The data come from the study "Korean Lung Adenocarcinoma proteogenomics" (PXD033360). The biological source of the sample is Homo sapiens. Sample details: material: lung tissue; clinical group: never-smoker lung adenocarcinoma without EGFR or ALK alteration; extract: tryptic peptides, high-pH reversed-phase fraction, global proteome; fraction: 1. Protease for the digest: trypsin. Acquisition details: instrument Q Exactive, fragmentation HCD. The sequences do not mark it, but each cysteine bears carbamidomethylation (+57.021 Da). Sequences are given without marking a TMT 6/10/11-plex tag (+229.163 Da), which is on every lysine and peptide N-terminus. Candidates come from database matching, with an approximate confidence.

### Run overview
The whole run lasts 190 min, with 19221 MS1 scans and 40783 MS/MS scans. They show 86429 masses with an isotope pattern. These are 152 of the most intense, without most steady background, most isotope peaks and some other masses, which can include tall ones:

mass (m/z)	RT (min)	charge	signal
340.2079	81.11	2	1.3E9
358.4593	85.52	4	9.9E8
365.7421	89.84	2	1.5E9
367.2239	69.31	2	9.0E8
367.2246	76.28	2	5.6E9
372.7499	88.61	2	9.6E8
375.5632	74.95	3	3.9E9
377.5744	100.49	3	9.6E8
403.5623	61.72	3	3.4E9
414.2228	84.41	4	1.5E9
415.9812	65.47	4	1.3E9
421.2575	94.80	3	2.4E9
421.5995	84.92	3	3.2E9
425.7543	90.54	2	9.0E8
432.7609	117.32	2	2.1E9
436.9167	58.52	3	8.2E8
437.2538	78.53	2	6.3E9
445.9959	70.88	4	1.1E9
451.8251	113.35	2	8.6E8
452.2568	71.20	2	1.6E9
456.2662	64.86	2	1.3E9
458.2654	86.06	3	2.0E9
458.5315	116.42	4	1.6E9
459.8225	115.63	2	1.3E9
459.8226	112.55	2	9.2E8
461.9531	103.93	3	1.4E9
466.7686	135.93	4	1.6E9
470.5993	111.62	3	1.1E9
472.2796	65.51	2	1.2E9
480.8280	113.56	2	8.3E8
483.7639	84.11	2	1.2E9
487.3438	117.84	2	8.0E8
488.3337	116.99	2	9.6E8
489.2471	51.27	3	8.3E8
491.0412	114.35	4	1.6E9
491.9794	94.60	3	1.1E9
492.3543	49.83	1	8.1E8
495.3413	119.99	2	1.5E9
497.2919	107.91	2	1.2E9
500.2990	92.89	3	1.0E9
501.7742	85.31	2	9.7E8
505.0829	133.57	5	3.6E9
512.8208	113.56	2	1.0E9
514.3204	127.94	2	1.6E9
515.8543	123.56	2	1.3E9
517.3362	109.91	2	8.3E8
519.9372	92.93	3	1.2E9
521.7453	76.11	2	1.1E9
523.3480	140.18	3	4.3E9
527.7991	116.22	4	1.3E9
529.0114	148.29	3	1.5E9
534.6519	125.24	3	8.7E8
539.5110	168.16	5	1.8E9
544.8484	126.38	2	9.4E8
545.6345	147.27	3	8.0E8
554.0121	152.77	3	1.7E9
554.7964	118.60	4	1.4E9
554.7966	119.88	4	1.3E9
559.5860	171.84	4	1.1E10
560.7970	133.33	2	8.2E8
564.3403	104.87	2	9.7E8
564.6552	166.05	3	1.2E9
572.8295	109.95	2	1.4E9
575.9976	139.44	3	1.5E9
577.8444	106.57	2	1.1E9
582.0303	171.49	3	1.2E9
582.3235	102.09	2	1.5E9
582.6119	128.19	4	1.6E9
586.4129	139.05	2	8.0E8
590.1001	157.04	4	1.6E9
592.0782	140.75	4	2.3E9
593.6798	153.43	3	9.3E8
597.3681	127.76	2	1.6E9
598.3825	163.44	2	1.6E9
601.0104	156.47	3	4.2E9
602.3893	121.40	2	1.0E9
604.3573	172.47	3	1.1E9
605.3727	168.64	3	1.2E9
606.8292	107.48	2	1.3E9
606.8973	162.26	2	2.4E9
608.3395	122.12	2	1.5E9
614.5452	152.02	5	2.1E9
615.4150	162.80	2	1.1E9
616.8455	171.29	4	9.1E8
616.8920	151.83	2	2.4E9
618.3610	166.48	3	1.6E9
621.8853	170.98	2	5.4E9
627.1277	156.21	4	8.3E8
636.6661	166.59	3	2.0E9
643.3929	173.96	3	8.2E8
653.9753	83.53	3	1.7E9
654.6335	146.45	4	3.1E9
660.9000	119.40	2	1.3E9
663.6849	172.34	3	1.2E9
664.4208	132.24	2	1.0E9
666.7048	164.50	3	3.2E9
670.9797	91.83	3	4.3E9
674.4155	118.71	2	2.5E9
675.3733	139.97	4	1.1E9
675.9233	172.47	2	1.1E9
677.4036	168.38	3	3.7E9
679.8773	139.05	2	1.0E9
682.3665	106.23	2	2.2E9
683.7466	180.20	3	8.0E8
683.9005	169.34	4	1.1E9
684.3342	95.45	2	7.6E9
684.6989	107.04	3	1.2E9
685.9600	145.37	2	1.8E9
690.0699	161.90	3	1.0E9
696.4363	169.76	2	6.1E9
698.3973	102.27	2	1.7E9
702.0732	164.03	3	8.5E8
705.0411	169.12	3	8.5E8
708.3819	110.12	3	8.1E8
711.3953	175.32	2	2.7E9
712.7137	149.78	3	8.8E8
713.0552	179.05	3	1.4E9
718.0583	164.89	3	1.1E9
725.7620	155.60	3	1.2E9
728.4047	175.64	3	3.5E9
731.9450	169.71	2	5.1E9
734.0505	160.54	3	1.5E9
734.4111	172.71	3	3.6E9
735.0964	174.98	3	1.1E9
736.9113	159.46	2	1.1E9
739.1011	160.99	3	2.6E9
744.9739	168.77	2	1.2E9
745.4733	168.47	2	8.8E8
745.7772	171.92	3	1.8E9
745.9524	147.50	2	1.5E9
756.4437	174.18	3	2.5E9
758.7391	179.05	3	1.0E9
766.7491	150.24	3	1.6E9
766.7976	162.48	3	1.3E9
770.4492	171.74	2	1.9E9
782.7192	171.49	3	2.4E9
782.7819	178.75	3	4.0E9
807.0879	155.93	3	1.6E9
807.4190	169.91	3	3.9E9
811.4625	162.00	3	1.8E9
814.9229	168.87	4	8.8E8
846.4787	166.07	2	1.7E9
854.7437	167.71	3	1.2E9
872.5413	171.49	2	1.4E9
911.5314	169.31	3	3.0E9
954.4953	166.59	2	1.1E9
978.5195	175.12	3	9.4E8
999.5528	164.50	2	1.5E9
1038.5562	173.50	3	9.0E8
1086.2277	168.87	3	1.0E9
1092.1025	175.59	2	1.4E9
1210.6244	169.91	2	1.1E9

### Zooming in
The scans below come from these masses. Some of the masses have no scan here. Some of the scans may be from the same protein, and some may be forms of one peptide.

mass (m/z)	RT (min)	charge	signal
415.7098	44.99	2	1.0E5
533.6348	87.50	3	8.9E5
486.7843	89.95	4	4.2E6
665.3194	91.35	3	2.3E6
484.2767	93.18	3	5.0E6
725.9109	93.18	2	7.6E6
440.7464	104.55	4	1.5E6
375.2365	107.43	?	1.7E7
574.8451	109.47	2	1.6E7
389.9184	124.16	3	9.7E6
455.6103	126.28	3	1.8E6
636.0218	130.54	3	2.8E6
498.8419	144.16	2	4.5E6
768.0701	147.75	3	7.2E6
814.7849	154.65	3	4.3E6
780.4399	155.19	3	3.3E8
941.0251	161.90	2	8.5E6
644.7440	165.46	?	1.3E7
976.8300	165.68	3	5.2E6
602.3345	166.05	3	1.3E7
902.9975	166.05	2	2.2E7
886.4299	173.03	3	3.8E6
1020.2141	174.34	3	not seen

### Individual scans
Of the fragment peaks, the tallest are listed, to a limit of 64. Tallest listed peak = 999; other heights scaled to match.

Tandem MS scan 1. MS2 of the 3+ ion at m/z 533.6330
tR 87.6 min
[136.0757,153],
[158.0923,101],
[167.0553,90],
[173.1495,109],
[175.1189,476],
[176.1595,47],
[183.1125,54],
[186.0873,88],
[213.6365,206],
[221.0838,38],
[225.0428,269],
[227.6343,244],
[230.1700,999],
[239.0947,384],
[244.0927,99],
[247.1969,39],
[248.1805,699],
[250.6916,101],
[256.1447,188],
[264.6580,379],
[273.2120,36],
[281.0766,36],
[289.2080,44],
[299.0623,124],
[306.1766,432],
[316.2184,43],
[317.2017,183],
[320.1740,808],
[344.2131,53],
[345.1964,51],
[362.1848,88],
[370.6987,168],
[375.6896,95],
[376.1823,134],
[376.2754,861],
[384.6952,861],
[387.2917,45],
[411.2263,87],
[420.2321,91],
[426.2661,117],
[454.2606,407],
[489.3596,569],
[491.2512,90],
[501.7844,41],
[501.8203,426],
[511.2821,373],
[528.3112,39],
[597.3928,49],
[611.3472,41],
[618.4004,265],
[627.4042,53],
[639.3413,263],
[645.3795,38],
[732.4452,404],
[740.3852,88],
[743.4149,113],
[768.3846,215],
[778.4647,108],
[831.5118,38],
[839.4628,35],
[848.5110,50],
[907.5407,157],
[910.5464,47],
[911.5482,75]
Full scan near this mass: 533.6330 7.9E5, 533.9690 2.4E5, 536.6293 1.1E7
Fragment matches: 376.2754 is y1, 489.3596 is y2, 618.4004 is y3, 732.4452 is y4, 831.5118 is y5, 317.2017 is b1, 454.2606 is b2, 227.6343 is b2(2+), 511.2821 is b3, 256.1447 is b3(2+), 639.3413 is b4, 320.1740 is b4(2+), 768.3846 is b5, 384.6952 is b5(2+), 491.2512 is b7(2+), 375.6896 is b5-H2O(2+), 376.1823 is b5-NH3(2+), 289.2080 is a1, 426.2661 is a2, 611.3472 is a4, 740.3852 is a5, 158.0923 is internal-GQ-CO, 186.0873 is internal-GQ, 244.0927 is internal-NE, 230.1700 is intact tag
Ranking:
1. SHGQEVNELK (confident, 99%)

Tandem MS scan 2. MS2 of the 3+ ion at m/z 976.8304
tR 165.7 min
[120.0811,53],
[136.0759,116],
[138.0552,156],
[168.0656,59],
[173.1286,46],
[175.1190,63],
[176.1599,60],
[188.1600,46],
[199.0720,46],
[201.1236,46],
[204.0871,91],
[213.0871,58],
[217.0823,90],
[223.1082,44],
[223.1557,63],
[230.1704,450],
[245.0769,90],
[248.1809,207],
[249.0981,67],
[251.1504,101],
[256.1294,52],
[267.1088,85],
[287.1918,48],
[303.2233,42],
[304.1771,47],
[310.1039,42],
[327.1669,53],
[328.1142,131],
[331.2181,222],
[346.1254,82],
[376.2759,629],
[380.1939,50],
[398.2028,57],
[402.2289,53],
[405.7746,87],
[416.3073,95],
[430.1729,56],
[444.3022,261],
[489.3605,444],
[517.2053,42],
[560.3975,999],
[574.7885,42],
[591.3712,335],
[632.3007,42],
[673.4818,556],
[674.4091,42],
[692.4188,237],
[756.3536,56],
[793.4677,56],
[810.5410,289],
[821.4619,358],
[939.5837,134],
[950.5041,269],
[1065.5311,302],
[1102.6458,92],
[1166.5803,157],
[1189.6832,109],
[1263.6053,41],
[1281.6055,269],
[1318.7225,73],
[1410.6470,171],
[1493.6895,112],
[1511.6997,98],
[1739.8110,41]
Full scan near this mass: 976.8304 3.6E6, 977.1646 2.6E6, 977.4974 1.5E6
Fragment matches: 376.2759 is y1, 489.3605 is y2, 560.3975 is y3, 673.4818 is y4, 810.5410 is y5, 405.7746 is y5(2+), 939.5837 is y6, 1102.6458 is y7, 1189.6832 is y8, 1318.7225 is y9, 331.2181 is b1, 444.3022 is b2, 591.3712 is b3, 692.4188 is b4, 821.4619 is b5, 950.5041 is b6, 1065.5311 is b7, 1166.5803 is b8, 1281.6055 is b9, 1410.6470 is b10, 1511.6997 is b11, 1739.8110 is b13, 674.4091 is b4-H2O, 1263.6053 is b9-H2O, 1493.6895 is b11-H2O, 303.2233 is a1, 416.3073 is a2, 793.4677 is a5, 173.1286 is internal-TV-CO, 199.0720 is internal-DT-H2O, 201.1236 is internal-TV, 217.0823 is internal-DT, 223.1557 is internal-HL-CO, 245.0769 is internal-ED, 249.0981 is internal-EH-H2O, 251.1504 is internal-HL, 267.1088 is internal-EH, 328.1142 is internal-EDT-H2O, 346.1254 is internal-EDT, 380.1939 is internal-EHL, 430.1729 is internal-YEH, 517.2053 is internal-SYEH, 120.0811 is imm(F), 136.0759 is imm(Y), 230.1704 is intact tag
Ranking:
1. TIFTEEDTDETVESYEHLALK (confident, 99%)

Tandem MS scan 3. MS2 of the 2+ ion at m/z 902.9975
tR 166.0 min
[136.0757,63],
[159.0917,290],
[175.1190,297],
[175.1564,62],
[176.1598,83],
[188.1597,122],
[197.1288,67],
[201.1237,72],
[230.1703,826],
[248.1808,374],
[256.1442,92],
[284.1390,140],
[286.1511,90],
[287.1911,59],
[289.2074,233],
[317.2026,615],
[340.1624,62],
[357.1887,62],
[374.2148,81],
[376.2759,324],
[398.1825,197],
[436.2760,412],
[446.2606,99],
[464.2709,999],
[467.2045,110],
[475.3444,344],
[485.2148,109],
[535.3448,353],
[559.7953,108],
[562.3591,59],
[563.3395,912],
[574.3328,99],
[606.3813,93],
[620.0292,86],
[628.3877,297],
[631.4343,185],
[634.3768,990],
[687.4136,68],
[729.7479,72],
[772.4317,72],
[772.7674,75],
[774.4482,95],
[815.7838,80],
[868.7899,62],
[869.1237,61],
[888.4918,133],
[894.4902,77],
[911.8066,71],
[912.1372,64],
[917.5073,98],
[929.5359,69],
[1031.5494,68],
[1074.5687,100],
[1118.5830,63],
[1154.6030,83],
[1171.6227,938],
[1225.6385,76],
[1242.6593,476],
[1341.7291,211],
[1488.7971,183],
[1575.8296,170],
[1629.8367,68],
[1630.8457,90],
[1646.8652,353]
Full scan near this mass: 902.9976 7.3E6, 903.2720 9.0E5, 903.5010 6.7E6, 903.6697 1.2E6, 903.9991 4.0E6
Fragment matches: 175.1190 is y1, 374.2148 is y3, 574.3328 is y5, 687.4136 is y6, 774.4482 is y7, 888.4918 is y8, 1074.5687 is y9, 1171.6227 is y10, 1242.6593 is y11, 1341.7291 is y12, 1488.7971 is y13, 317.2026 is b1, 464.2709 is b2, 563.3395 is b3, 634.3768 is b4, 917.5073 is b6, 1031.5494 is b7, 1118.5830 is b8, 286.1511 is y2-NH3, 357.1887 is y3-NH3, 1154.6030 is y10-NH3, 1225.6385 is y11-NH3, 446.2606 is b2-H2O, 289.2074 is a1, 436.2760 is a2, 535.3448 is a3, 606.3813 is a4, 894.4902 is prec-NH3(2+), 201.1237 is internal-SL, 256.1442 is internal-PW-CO, 284.1390 is internal-PW, 398.1825 is internal-PWN, 485.2148 is internal-PWNS, 159.0917 is imm(W), 230.1703 is intact tag
Ranking:
1. SFVAPWNSLSLAQR (confident, 99%)

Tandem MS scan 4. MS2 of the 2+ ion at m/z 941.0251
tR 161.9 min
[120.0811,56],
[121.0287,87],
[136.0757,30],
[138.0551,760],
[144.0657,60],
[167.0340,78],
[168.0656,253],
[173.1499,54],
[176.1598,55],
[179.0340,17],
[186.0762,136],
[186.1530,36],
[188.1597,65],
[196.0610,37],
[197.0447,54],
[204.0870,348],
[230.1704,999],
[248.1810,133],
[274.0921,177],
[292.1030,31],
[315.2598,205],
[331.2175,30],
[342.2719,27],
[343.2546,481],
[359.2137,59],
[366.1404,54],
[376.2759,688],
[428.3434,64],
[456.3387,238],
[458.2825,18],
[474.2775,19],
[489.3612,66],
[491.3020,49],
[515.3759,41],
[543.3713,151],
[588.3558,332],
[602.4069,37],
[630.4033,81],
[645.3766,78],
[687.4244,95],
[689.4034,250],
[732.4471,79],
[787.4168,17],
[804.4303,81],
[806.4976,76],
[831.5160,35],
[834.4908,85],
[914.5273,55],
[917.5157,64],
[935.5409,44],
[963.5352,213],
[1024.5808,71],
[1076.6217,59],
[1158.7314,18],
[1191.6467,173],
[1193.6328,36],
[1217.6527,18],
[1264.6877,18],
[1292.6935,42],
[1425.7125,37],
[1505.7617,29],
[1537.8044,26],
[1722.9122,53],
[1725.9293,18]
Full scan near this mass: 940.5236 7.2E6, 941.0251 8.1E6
Fragment matches: -
Ranking: unknown

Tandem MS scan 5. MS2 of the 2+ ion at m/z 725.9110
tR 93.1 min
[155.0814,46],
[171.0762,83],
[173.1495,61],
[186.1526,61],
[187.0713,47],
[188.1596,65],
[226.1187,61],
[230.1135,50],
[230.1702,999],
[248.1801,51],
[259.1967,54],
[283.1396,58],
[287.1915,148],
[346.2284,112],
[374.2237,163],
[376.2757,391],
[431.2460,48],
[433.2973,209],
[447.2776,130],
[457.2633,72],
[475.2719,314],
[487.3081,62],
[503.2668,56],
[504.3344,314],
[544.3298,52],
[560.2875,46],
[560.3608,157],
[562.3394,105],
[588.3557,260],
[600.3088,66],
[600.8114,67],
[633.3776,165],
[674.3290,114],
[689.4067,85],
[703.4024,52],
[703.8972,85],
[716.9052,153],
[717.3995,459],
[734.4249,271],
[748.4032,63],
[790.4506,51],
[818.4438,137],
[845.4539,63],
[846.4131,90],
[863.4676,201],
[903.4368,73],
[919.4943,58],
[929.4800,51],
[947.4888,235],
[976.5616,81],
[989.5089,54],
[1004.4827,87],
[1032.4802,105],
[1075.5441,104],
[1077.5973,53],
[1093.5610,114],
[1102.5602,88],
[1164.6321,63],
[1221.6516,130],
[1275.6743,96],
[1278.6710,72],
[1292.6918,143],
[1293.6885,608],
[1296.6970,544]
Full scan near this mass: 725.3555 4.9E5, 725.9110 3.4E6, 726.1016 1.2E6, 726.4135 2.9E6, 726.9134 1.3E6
Fragment matches: 376.2757 is y1, 504.3344 is y2, 633.3776 is y3, 734.4249 is y4, 863.4676 is y5, 1077.5973 is y7, 1164.6321 is y8, 287.1915 is b1, 374.2237 is b2, 475.2719 is b3, 588.3557 is b4, 717.3995 is b5, 818.4438 is b6, 947.4888 is b7, 1075.5441 is b8, 487.3081 is y2-NH3, 845.4539 is y5-H2O, 457.2633 is b3-H2O, 929.4800 is b7-H2O, 259.1967 is a1, 346.2284 is a2, 447.2776 is a3, 560.3608 is a4, 689.4067 is a5, 790.4506 is a6, 919.4943 is a7, 716.9052 is prec-H2O(2+), 230.1702 is intact tag
Ranking:
1. GSTIETEQK (confident, 99%)

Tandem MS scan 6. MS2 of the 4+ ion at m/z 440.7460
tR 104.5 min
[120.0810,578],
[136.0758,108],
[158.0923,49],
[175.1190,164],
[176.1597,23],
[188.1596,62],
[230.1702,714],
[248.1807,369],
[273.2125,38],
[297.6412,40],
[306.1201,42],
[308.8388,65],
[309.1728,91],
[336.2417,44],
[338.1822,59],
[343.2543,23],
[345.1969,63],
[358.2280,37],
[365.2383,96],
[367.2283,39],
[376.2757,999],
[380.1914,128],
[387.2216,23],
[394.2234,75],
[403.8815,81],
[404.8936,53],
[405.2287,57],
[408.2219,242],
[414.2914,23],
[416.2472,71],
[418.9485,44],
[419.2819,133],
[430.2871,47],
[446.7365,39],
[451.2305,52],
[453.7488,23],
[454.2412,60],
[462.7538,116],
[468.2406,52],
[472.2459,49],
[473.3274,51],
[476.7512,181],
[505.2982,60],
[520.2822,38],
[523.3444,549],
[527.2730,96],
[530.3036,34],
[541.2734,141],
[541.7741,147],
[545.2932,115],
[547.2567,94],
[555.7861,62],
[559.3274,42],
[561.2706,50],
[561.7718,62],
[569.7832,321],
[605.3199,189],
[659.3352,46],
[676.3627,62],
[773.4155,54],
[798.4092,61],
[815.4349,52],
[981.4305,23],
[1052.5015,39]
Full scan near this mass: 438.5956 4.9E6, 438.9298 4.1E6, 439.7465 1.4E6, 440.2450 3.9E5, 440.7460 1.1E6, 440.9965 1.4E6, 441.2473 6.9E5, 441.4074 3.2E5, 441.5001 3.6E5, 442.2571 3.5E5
Fragment matches: 376.2757 is y1, 523.3444 is y2, 416.2472 is b1, 545.2932 is b2, 659.3352 is b3, 815.4349 is b4, 408.2219 is b4(2+), 476.7512 is b5(2+), 541.2734 is b6(2+), 569.7832 is b7(2+), 380.1914 is b7(3+), 798.4092 is b4-NH3, 468.2406 is b5-NH3(2+), 561.2706 is b7-NH3(2+), 120.0810 is imm(F), 230.1702 is intact tag, 541.7741 is b6(2+)+i, 561.7718 is b7-NH3(2+)+i
Ranking:
1. WENRHEGVFK (confident, 99%)

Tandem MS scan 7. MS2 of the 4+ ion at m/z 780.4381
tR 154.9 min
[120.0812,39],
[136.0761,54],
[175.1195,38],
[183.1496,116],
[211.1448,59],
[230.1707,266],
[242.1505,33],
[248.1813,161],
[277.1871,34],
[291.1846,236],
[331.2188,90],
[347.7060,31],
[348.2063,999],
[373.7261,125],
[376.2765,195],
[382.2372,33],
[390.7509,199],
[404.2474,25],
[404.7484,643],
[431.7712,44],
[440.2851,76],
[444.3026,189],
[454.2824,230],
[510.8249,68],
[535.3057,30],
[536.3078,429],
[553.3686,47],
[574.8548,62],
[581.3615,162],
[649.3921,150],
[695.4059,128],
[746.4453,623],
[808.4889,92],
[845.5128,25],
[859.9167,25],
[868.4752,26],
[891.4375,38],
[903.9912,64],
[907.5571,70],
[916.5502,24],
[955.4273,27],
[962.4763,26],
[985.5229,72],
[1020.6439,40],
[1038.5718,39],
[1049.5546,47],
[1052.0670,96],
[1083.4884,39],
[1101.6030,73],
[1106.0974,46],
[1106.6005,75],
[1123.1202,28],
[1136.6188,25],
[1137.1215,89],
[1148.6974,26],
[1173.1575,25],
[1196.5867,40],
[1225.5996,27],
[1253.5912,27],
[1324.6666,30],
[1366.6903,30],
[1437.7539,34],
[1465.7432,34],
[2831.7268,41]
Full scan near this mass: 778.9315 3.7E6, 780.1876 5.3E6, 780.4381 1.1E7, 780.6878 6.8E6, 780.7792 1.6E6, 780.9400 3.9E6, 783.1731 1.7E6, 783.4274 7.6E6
Fragment matches: 376.2765 is y1, 536.3078 is y2, 649.3921 is y3, 746.4453 is y4, 373.7261 is y4(2+), 845.5128 is y5, 916.5502 is y6, 868.4752 is y13(2+), 903.9912 is y14(2+), 985.5229 is y15(2+), 1049.5546 is y16(2+), 1106.0974 is y17(2+), 331.2188 is b1, 444.3026 is b2, 581.3615 is b3, 291.1846 is b3(2+), 695.4059 is b4, 348.2063 is b4(2+), 808.4889 is b5, 404.7484 is b5(2+), 907.5571 is b6, 454.2824 is b6(2+), 1020.6439 is b7, 510.8249 is b7(2+), 1148.6974 is b8, 574.8548 is b8(2+), 1052.0670 is b16(2+), 1101.6030 is b17(2+), 1137.1215 is b18(2+), 553.3686 is a3, 183.1496 is internal-PL-CO, 211.1448 is internal-PL, 242.1505 is internal-IQ, 440.2851 is internal-NLVI, 136.0761 is imm(Y), 230.1707 is intact tag, 1106.6005 is y17(2+)+i
Ranking:
1. TLHNLVIQYASQGRYEVAVPLCK at M+1 (confident, 99%)

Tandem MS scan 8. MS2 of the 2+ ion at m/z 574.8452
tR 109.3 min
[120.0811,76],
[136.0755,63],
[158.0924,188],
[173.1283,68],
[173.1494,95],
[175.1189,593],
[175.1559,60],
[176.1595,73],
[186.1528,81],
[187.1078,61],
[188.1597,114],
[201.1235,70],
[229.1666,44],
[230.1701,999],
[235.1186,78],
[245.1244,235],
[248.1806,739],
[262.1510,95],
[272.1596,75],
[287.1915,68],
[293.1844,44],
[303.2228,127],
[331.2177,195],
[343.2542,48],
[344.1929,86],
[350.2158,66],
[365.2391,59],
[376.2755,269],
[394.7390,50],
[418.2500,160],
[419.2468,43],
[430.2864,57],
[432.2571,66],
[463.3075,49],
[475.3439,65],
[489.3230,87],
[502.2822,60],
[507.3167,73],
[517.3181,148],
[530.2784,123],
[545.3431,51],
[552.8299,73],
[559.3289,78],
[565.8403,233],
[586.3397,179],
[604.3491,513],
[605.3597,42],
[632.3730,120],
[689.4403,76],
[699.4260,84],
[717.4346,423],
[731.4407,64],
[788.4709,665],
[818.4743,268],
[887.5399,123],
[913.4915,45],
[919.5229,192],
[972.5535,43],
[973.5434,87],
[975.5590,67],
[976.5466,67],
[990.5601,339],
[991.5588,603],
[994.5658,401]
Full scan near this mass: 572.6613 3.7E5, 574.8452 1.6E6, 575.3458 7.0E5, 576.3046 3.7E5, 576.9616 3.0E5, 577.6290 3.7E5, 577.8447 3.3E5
Fragment matches: 175.1189 is y1, 262.1510 is y2, 432.2571 is y4, 545.3431 is y5, 632.3730 is y6, 731.4407 is y7, 818.4743 is y8, 331.2177 is b1, 418.2500 is b2, 517.3181 is b3, 604.3491 is b4, 717.4346 is b5, 788.4709 is b6, 887.5399 is b7, 158.0924 is y1-NH3, 245.1244 is y2-NH3, 344.1929 is y3-NH3, 586.3397 is b4-H2O, 699.4260 is b5-H2O, 303.2228 is a1, 489.3230 is a3, 689.4403 is a5, 565.8403 is prec-H2O(2+), 173.1283 is internal-SL-CO, 187.1078 is internal-SV, 201.1235 is internal-SL, 272.1596 is internal-SLA, 230.1701 is intact tag
Ranking:
1. TSVSLAVSR (confident, 99%)

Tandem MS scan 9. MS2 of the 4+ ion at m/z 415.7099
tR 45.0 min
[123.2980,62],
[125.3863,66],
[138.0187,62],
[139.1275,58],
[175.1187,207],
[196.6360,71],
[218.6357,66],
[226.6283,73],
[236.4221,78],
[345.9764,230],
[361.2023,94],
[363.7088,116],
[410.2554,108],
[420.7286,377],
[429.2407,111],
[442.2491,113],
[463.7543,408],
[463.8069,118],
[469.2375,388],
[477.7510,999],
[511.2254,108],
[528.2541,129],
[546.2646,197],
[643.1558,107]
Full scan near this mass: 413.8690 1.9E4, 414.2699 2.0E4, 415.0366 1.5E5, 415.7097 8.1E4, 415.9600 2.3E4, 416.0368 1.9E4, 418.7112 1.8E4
Fragment matches: -
Ranking: unassigned

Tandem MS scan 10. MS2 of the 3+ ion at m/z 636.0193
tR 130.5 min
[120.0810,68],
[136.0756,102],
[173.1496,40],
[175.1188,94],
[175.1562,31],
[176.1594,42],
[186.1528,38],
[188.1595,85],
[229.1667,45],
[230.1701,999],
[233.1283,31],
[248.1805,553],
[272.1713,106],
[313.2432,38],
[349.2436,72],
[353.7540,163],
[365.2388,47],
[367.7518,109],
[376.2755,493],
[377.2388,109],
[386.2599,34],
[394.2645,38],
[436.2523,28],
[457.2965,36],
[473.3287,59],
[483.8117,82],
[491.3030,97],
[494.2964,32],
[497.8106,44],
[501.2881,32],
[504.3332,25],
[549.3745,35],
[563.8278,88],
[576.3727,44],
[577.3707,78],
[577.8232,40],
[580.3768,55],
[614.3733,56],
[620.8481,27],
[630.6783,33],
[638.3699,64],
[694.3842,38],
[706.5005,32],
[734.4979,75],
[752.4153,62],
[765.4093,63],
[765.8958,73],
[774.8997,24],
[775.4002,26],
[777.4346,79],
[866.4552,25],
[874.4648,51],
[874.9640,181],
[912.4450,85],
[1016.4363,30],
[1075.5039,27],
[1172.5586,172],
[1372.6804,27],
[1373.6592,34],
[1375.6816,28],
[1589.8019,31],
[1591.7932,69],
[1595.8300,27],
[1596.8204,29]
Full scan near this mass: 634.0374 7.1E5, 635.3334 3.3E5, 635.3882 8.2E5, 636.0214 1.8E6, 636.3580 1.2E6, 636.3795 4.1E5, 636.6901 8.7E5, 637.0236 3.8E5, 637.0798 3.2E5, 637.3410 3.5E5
Fragment matches: 376.2755 is y1, 491.3030 is y2, 638.3699 is y3, 752.4153 is y4, 912.4450 is y5, 1075.5039 is y6, 1172.5586 is y7, 765.4093 is y8(2+), 377.2388 is b1, 734.4979 is b2, 367.7518 is b2(2+), 497.8106 is b4(2+), 577.8232 is b5(2+), 765.8958 is b8(2+), 349.2436 is a1, 706.5005 is a2, 120.0810 is imm(F), 136.0756 is imm(Y), 230.1701 is intact tag
Ranking:
1. FKPYCNFDK (confident, 99%)

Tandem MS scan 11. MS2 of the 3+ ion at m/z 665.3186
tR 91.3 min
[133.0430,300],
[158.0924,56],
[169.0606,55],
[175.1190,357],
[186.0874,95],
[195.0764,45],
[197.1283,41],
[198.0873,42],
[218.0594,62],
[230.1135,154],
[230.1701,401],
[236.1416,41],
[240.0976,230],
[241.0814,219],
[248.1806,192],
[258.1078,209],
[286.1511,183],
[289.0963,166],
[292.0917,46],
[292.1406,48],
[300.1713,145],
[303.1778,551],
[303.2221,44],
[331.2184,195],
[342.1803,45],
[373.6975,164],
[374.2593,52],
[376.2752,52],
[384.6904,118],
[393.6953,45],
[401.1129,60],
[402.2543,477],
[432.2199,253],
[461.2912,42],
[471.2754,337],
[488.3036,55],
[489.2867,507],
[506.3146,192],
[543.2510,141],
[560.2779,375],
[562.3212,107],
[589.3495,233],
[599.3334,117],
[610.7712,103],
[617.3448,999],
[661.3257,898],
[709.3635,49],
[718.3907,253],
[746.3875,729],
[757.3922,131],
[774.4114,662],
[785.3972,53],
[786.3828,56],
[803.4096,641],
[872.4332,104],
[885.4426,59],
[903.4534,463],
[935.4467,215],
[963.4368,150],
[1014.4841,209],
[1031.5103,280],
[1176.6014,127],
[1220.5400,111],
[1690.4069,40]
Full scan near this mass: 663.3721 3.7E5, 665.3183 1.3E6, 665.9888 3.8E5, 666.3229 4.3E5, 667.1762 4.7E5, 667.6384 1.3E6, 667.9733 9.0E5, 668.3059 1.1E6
Fragment matches: 175.1190 is y1, 303.1778 is y2, 432.2199 is y3, 560.2779 is y4, 661.3257 is y5, 774.4114 is y6, 903.4534 is y7, 1031.5103 is y8, 331.2184 is b1, 402.2543 is b2, 489.2867 is b3, 617.3448 is b4, 746.3875 is b5, 803.4096 is b6, 963.4368 is b7, 1220.5400 is b9, 158.0924 is y1-NH3, 286.1511 is y2-NH3, 543.2510 is y4-NH3, 885.4426 is y7-H2O, 1014.4841 is y8-NH3, 471.2754 is b3-H2O, 599.3334 is b4-H2O, 785.3972 is b6-H2O, 786.3828 is b6-NH3, 303.2221 is a1, 374.2593 is a2, 461.2912 is a3, 589.3495 is a4, 718.3907 is a5, 935.4467 is a7, 218.0594 is internal-GC, 230.1135 is internal-TQ, 240.0976 is internal-QE-H2O, 258.1078 is internal-QE, 289.0963 is internal-CQ, 133.0430 is imm(C(cam)), 230.1701 is intact tag
Ranking:
1. TASQEGCQELTQEQR (confident, 99%)

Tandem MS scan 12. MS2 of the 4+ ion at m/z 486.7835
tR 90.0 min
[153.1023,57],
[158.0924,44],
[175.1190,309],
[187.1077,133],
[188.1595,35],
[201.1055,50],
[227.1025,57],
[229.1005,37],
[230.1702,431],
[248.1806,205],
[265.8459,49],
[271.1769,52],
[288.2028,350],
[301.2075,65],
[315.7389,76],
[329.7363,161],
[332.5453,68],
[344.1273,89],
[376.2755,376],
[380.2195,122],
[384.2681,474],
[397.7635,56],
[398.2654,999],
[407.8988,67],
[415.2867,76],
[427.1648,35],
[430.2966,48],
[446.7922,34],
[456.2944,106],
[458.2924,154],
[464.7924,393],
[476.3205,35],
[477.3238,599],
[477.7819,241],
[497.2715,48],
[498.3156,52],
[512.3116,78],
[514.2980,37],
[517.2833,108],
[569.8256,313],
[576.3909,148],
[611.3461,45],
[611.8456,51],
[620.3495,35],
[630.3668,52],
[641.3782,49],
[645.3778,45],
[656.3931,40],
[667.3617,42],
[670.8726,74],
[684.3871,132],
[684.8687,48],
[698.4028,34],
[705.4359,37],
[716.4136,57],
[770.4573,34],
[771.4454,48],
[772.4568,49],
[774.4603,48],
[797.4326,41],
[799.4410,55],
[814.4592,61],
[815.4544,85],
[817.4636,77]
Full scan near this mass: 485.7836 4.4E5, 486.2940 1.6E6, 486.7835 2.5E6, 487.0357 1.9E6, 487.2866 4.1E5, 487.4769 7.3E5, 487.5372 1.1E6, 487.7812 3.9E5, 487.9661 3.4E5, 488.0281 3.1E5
Fragment matches: 376.2755 is y1, 477.3238 is y2, 576.3909 is y3, 705.4359 is y4, 301.2075 is b1, 329.7363 is b2(2+), 398.2654 is b3(2+), 265.8459 is b3(3+), 446.7922 is b4(2+), 512.3116 is b5(2+), 569.8256 is b6(2+), 380.2195 is b6(3+), 620.3495 is b7(2+), 684.8687 is b8(2+), 611.3461 is b7-H2O(2+), 344.1273 is internal-PMD, 230.1702 is intact tag, 611.8456 is b7-H2O(2+)+i
Ranking:
1. AKHPMDTEVTK (confident, 99%)

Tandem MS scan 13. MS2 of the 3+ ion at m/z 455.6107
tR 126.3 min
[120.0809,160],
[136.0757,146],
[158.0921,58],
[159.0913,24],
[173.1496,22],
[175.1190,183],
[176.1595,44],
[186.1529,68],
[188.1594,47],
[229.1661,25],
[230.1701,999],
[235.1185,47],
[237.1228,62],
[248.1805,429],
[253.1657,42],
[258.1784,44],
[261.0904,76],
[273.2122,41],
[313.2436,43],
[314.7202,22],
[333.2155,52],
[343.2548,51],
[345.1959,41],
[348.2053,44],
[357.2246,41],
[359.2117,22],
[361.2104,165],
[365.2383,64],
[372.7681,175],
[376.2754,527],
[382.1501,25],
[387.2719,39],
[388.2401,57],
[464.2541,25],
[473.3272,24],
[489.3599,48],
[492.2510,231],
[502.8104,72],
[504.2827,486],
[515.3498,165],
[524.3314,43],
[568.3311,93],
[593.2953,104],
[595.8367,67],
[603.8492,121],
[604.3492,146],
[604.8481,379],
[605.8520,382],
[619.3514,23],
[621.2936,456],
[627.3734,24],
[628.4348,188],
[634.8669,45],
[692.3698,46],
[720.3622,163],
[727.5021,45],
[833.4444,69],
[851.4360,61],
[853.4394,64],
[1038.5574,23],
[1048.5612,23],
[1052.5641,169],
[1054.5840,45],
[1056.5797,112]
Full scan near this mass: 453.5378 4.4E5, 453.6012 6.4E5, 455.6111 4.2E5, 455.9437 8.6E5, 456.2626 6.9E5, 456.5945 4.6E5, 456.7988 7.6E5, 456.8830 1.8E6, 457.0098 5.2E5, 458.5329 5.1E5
Fragment matches: 376.2754 is y1, 372.7681 is y4(2+), 502.8104 is y6(2+), 361.2104 is b1, 492.2510 is b2, 621.2936 is b3, 720.3622 is b4, 833.4444 is b5, 515.3498 is y2-NH3, 258.1784 is y2-NH3(2+), 628.4348 is y3-NH3, 314.7202 is y3-NH3(2+), 727.5021 is y4-NH3, 333.2155 is a1, 464.2541 is a2, 593.2953 is a3, 692.3698 is a4, 230.1701 is intact tag
Ranking:
1. MMEVLRK (probable, 90%)

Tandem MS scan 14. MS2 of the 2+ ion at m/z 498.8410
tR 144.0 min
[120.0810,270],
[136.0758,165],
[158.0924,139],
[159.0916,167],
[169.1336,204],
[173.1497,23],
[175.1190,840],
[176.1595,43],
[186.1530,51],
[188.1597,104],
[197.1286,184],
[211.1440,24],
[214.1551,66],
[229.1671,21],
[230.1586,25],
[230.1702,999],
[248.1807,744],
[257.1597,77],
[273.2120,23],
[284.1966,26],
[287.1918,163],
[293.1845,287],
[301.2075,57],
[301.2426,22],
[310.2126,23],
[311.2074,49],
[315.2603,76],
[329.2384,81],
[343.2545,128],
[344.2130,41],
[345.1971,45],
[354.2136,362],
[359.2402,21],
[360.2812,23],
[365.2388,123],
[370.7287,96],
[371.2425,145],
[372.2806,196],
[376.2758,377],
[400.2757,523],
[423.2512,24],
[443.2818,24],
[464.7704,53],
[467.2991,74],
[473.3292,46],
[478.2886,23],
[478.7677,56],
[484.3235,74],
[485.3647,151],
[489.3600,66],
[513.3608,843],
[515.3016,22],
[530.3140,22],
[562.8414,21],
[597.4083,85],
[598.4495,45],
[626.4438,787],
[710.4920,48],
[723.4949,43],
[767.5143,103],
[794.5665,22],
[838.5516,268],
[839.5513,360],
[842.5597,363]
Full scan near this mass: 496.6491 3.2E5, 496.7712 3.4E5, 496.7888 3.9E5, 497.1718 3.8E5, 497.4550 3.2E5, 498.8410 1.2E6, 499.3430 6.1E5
Fragment matches: 175.1190 is y1, 371.2425 is y3, 484.3235 is y4, 597.4083 is y5, 710.4920 is y6, 287.1918 is b1, 400.2757 is b2, 513.3608 is b3, 626.4438 is b4, 723.4949 is b5, 158.0924 is y1-NH3, 257.1597 is y2-NH3, 354.2136 is y3-NH3, 467.2991 is y4-NH3, 372.2806 is a2, 485.3647 is a3, 598.4495 is a4, 169.1336 is internal-PV-CO, 197.1286 is internal-PV, 211.1440 is internal-LP, 310.2126 is internal-LPV, 230.1702 is intact tag
Ranking:
1. GLILPVR (confident, 99%)

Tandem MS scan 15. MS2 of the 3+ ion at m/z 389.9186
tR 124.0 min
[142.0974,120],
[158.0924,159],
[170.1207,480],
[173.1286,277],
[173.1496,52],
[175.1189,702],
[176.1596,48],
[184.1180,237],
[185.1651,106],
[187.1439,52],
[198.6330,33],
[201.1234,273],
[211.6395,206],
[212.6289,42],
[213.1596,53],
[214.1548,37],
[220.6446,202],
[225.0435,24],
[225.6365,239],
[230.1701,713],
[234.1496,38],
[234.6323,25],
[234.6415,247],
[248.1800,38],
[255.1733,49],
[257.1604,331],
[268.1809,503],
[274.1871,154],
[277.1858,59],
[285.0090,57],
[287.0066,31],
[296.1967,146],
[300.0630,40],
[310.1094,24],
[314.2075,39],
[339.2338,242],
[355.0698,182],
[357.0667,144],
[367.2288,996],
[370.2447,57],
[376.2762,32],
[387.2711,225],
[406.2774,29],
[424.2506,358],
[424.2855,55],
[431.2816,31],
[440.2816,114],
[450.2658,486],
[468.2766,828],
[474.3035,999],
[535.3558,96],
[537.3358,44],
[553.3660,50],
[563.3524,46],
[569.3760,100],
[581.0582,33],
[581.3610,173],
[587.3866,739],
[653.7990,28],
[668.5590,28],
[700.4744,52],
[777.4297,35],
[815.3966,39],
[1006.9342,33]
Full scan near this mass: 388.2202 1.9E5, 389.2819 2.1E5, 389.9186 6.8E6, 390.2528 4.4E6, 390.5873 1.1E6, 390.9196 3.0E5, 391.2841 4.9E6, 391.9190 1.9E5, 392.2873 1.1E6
Fragment matches: 175.1189 is y1, 274.1871 is y2, 387.2711 is y3, 474.3035 is y4, 587.3866 is y5, 700.4744 is y6, 367.2288 is b1, 184.1180 is b1(2+), 468.2766 is b2, 234.6415 is b2(2+), 581.3610 is b3, 158.0924 is y1-NH3, 257.1604 is y2-NH3, 370.2447 is y3-NH3, 569.3760 is y5-H2O, 450.2658 is b2-H2O, 225.6365 is b2-H2O(2+), 563.3524 is b3-H2O, 339.2338 is a1, 440.2816 is a2, 553.3660 is a3, 173.1286 is internal-LS-CO, 185.1651 is internal-LV-CO, 201.1234 is internal-LS, 213.1596 is internal-LV, 296.1967 is internal-LLS-H2O, 314.2075 is internal-LLS, 230.1701 is intact tag
Ranking:
1. HTLLSLVR (confident, 99%)

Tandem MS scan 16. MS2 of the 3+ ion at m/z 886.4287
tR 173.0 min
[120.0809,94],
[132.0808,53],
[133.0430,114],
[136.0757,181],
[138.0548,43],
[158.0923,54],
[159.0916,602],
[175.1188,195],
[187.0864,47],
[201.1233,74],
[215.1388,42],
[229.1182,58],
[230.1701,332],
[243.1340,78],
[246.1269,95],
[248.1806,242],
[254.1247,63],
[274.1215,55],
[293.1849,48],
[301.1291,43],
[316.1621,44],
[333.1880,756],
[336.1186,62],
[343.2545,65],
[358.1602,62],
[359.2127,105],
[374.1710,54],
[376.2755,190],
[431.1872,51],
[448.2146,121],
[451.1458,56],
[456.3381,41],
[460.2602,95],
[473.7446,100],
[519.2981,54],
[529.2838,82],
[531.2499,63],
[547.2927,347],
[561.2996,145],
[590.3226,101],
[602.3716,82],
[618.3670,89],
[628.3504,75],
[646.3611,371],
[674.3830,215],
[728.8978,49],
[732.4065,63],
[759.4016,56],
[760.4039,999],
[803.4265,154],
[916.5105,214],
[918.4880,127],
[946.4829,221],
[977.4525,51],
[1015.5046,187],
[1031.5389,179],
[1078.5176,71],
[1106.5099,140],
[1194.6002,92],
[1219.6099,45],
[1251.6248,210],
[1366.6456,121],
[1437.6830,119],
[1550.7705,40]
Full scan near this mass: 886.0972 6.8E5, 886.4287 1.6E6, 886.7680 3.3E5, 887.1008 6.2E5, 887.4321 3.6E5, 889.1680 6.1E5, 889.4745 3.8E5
Fragment matches: 175.1188 is y1, 333.1880 is y3, 448.2146 is y4, 561.2996 is y5, 674.3830 is y6, 803.4265 is y7, 916.5105 is y8, 1031.5389 is y9, 1194.6002 is y10, 1251.6248 is y11, 1366.6456 is y12, 1437.6830 is y13, 1550.7705 is y14, 359.2127 is b1, 460.2602 is b2, 547.2927 is b3, 646.3611 is b4, 760.4039 is b5, 946.4829 is b6, 1106.5099 is b7, 158.0923 is y1-NH3, 316.1621 is y3-NH3, 431.1872 is y4-NH3, 529.2838 is b3-H2O, 628.3504 is b4-H2O, 519.2981 is a3, 618.3670 is a4, 732.4065 is a5, 918.4880 is a6, 1078.5176 is a7, 201.1233 is internal-DL-CO, 215.1388 is internal-LE-CO, 229.1182 is internal-DL, 243.1340 is internal-LE, 246.1269 is internal-CL-CO, 274.1215 is internal-CL, 301.1291 is internal-NW, 336.1186 is internal-DGY, 358.1602 is internal-DLE, 451.1458 is internal-DGYD, 133.0430 is imm(C(cam)), 136.0757 is imm(Y), 159.0916 is imm(W), 230.1701 is intact tag
Ranking:
1. ETSVNWCLADGYDLEILDGTR at M+1 (confident, 99%)

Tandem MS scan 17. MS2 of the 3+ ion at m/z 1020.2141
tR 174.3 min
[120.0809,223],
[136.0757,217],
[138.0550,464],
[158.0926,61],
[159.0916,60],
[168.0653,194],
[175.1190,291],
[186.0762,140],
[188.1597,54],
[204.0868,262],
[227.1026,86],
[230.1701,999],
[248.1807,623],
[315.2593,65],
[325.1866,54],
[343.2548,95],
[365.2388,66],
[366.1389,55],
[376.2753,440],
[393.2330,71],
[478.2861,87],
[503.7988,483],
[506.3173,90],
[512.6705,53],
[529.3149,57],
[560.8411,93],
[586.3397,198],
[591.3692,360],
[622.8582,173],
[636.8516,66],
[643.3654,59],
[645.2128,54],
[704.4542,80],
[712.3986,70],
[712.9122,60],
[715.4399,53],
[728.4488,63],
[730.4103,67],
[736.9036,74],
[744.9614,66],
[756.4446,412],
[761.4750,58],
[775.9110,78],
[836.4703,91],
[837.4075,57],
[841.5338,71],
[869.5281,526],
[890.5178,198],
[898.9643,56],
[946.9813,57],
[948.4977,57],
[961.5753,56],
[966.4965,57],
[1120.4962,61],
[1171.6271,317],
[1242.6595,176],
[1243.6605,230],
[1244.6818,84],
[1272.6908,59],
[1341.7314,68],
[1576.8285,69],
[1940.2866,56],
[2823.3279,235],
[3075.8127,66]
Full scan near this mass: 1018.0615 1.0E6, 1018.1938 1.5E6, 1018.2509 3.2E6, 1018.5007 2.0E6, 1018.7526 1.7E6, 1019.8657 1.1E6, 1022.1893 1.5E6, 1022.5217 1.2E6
Fragment matches: 175.1190 is y1, 1171.6271 is y10, 1242.6595 is y11, 1341.7314 is y12, 343.2548 is b1, 586.3397 is b3, 643.3654 is b4, 756.4446 is b5, 869.5281 is b6, 503.7988 is b7(2+), 158.0926 is y1-NH3, 775.9110 is b12-H2O(2+), 315.2593 is a1, 728.4488 is a5, 841.5338 is a6, 120.0809 is imm(F), 159.0916 is imm(W), 230.1701 is intact tag, 1243.6605 is y11+i
Ranking:
1. LQDGLLHITTCSFVAPWNSLSLAQR at M+2 (probable, 90%)

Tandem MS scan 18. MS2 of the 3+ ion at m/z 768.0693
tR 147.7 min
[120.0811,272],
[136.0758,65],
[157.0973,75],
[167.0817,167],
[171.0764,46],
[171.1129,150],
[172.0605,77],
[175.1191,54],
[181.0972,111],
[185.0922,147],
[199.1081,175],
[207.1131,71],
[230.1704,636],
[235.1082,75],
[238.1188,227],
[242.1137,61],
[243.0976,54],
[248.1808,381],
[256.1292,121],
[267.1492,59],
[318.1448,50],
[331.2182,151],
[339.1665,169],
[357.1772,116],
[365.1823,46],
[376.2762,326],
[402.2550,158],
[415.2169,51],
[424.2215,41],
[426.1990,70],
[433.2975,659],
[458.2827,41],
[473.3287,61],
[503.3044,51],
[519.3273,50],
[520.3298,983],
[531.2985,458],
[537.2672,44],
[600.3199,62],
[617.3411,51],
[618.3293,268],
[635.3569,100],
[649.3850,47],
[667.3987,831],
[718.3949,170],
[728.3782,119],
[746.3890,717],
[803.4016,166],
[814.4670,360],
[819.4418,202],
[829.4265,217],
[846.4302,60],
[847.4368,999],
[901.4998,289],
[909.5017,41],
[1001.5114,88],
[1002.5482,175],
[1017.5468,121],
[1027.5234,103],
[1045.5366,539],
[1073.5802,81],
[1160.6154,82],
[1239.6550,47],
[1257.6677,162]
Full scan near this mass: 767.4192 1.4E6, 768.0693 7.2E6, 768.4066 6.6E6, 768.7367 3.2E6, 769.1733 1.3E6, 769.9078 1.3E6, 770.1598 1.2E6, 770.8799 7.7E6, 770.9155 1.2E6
Fragment matches: 376.2762 is y1, 433.2975 is y2, 520.3298 is y3, 667.3987 is y4, 814.4670 is y5, 901.4998 is y6, 1002.5482 is y7, 1073.5802 is y8, 1160.6154 is y9, 1257.6677 is y10, 331.2182 is b1, 402.2550 is b2, 531.2985 is b3, 618.3293 is b4, 746.3890 is b5, 847.4368 is b6, 1045.5366 is b8, 649.3850 is y4-H2O, 1239.6550 is y10-H2O, 600.3199 is b4-H2O, 829.4265 is b6-H2O, 1027.5234 is b8-H2O, 503.3044 is a3, 718.3949 is a5, 819.4418 is a6, 1017.5468 is a8, 157.0973 is internal-PS-CO, 167.0817 is internal-PS-H2O, 171.1129 is internal-TP-CO, 181.0972 is internal-TP-H2O, 185.0922 is internal-PS, 199.1081 is internal-TP, 207.1131 is internal-SF-CO, 235.1082 is internal-SF, 238.1188 is internal-PSA-H2O, 256.1292 is internal-PSA, 357.1772 is internal-TPSA, 120.0811 is imm(F), 230.1704 is intact tag
Ranking:
1. TAESQTPTPSATSFFSGK (confident, 99%)

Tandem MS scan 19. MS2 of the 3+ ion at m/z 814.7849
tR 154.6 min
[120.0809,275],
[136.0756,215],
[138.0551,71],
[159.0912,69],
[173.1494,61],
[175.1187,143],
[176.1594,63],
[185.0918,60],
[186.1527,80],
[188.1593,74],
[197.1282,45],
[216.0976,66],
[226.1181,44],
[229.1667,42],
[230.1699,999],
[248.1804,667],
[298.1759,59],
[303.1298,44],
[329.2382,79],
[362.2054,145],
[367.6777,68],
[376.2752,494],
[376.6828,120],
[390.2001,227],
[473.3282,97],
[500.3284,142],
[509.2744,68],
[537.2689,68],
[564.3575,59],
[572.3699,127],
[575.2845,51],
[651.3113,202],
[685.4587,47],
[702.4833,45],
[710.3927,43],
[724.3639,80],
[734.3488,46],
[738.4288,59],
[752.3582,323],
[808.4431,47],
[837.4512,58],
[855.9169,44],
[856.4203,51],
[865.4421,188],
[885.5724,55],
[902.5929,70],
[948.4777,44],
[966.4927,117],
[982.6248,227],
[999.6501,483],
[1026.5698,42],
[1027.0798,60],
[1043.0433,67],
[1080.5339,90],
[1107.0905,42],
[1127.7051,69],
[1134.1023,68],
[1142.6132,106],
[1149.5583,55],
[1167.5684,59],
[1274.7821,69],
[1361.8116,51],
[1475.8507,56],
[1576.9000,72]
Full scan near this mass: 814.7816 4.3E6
Fragment matches: 376.2752 is y1, 702.4833 is y4, 902.5929 is y6, 999.6501 is y7, 500.3284 is y7(2+), 1127.7051 is y8, 564.3575 is y8(2+), 1274.7821 is y9, 1361.8116 is y10, 1475.8507 is y11, 738.4288 is y11(2+), 1576.9000 is y12, 1026.5698 is y16(2+), 390.2001 is b1, 537.2689 is b2, 651.3113 is b3, 752.3582 is b4, 865.4421 is b5, 966.4927 is b6, 1080.5339 is b7, 1167.5684 is b8, 572.3699 is y3-NH3, 685.4587 is y4-NH3, 885.5724 is y6-NH3, 982.6248 is y7-NH3, 734.3488 is b4-H2O, 948.4777 is b6-H2O, 1149.5583 is b8-H2O, 362.2054 is a1, 509.2744 is a2, 724.3639 is a4, 837.4512 is a5, 808.4431 is prec-H2O(3+), 185.0918 is internal-PS, 216.0976 is internal-NT, 226.1181 is internal-QP, 298.1759 is internal-PSL, 303.1298 is internal-TNS, 120.0809 is imm(F), 230.1699 is intact tag, 1027.0798 is y16(2+)+i
Ranking:
1. CFNTLTNSFQPSLLGRK at M+1 (confident, 99%)

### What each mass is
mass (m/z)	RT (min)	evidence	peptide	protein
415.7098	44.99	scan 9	not assigned	-
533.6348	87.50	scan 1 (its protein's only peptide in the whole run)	SHGQEVNELK	SPDL1 (rests on one peptide)
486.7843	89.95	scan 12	AKHPMDTEVTK	AP2A2
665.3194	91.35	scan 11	TASQEGCQELTQEQR	PEX1
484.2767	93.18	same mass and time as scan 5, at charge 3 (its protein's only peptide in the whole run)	GSTIETEQK	ENAH (rests on one peptide)
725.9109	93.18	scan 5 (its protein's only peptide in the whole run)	GSTIETEQK	ENAH (rests on one peptide)
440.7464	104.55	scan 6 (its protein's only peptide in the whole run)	WENRHEGVFK	ELF3 (rests on one peptide)
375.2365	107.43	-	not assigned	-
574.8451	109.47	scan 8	TSVSLAVSR	AP2A2
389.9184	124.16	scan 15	HTLLSLVR	UBR4
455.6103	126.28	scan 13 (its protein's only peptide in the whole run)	MMEVLRK	CXCL13 (rests on one peptide)
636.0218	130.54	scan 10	FKPYCNFDK	UBR4
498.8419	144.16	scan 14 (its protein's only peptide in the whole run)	GLILPVR	TEX10 (rests on one peptide)
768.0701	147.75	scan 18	TAESQTPTPSATSFFSGK	ADAR
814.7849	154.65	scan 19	CFNTLTNSFQPSLLGRK at M+1	ADAR
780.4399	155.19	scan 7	TLHNLVIQYASQGRYEVAVPLCK at M+1	KLC1 (or a close relative)
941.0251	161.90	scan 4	not assigned	-
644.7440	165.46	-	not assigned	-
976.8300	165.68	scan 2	TIFTEEDTDETVESYEHLALK	FER1L6
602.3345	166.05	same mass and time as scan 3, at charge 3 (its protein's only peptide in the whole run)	SFVAPWNSLSLAQR	TIMP1 (rests on one peptide)
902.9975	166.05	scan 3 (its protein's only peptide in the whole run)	SFVAPWNSLSLAQR	TIMP1 (rests on one peptide)
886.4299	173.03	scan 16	ETSVNWCLADGYDLEILDGTR at M+1	ADAR
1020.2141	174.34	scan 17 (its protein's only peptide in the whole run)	LQDGLLHITTCSFVAPWNSLSLAQR at M+2	TIMP1 (rests on one peptide)

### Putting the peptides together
- Scans 3 and 17: 2 peptides of Metalloproteinase inhibitor 1 (TIMP1, P01033). These scans cover residues 112-136 of its 207 residues.
- Scans 8 and 12: 2 peptides of AP-2 complex subunit alpha-2 (AP2A2, O94973). These scans cover residues 224-232 and 857-867 of its 939 residues.
- Scans 10 and 15: 2 peptides of E3 ubiquitin-protein ligase UBR4 (UBR4, Q5T4S7). These scans cover residues 1286-1293 and 4638-4646 of its 5183 residues.
- Scans 16, 18 and 19: 3 peptides of Double-stranded RNA-specific adenosine deaminase (ADAR, P55265). These scans cover residues 596-613, 851-867 and 1123-1143 of its 1226 residues.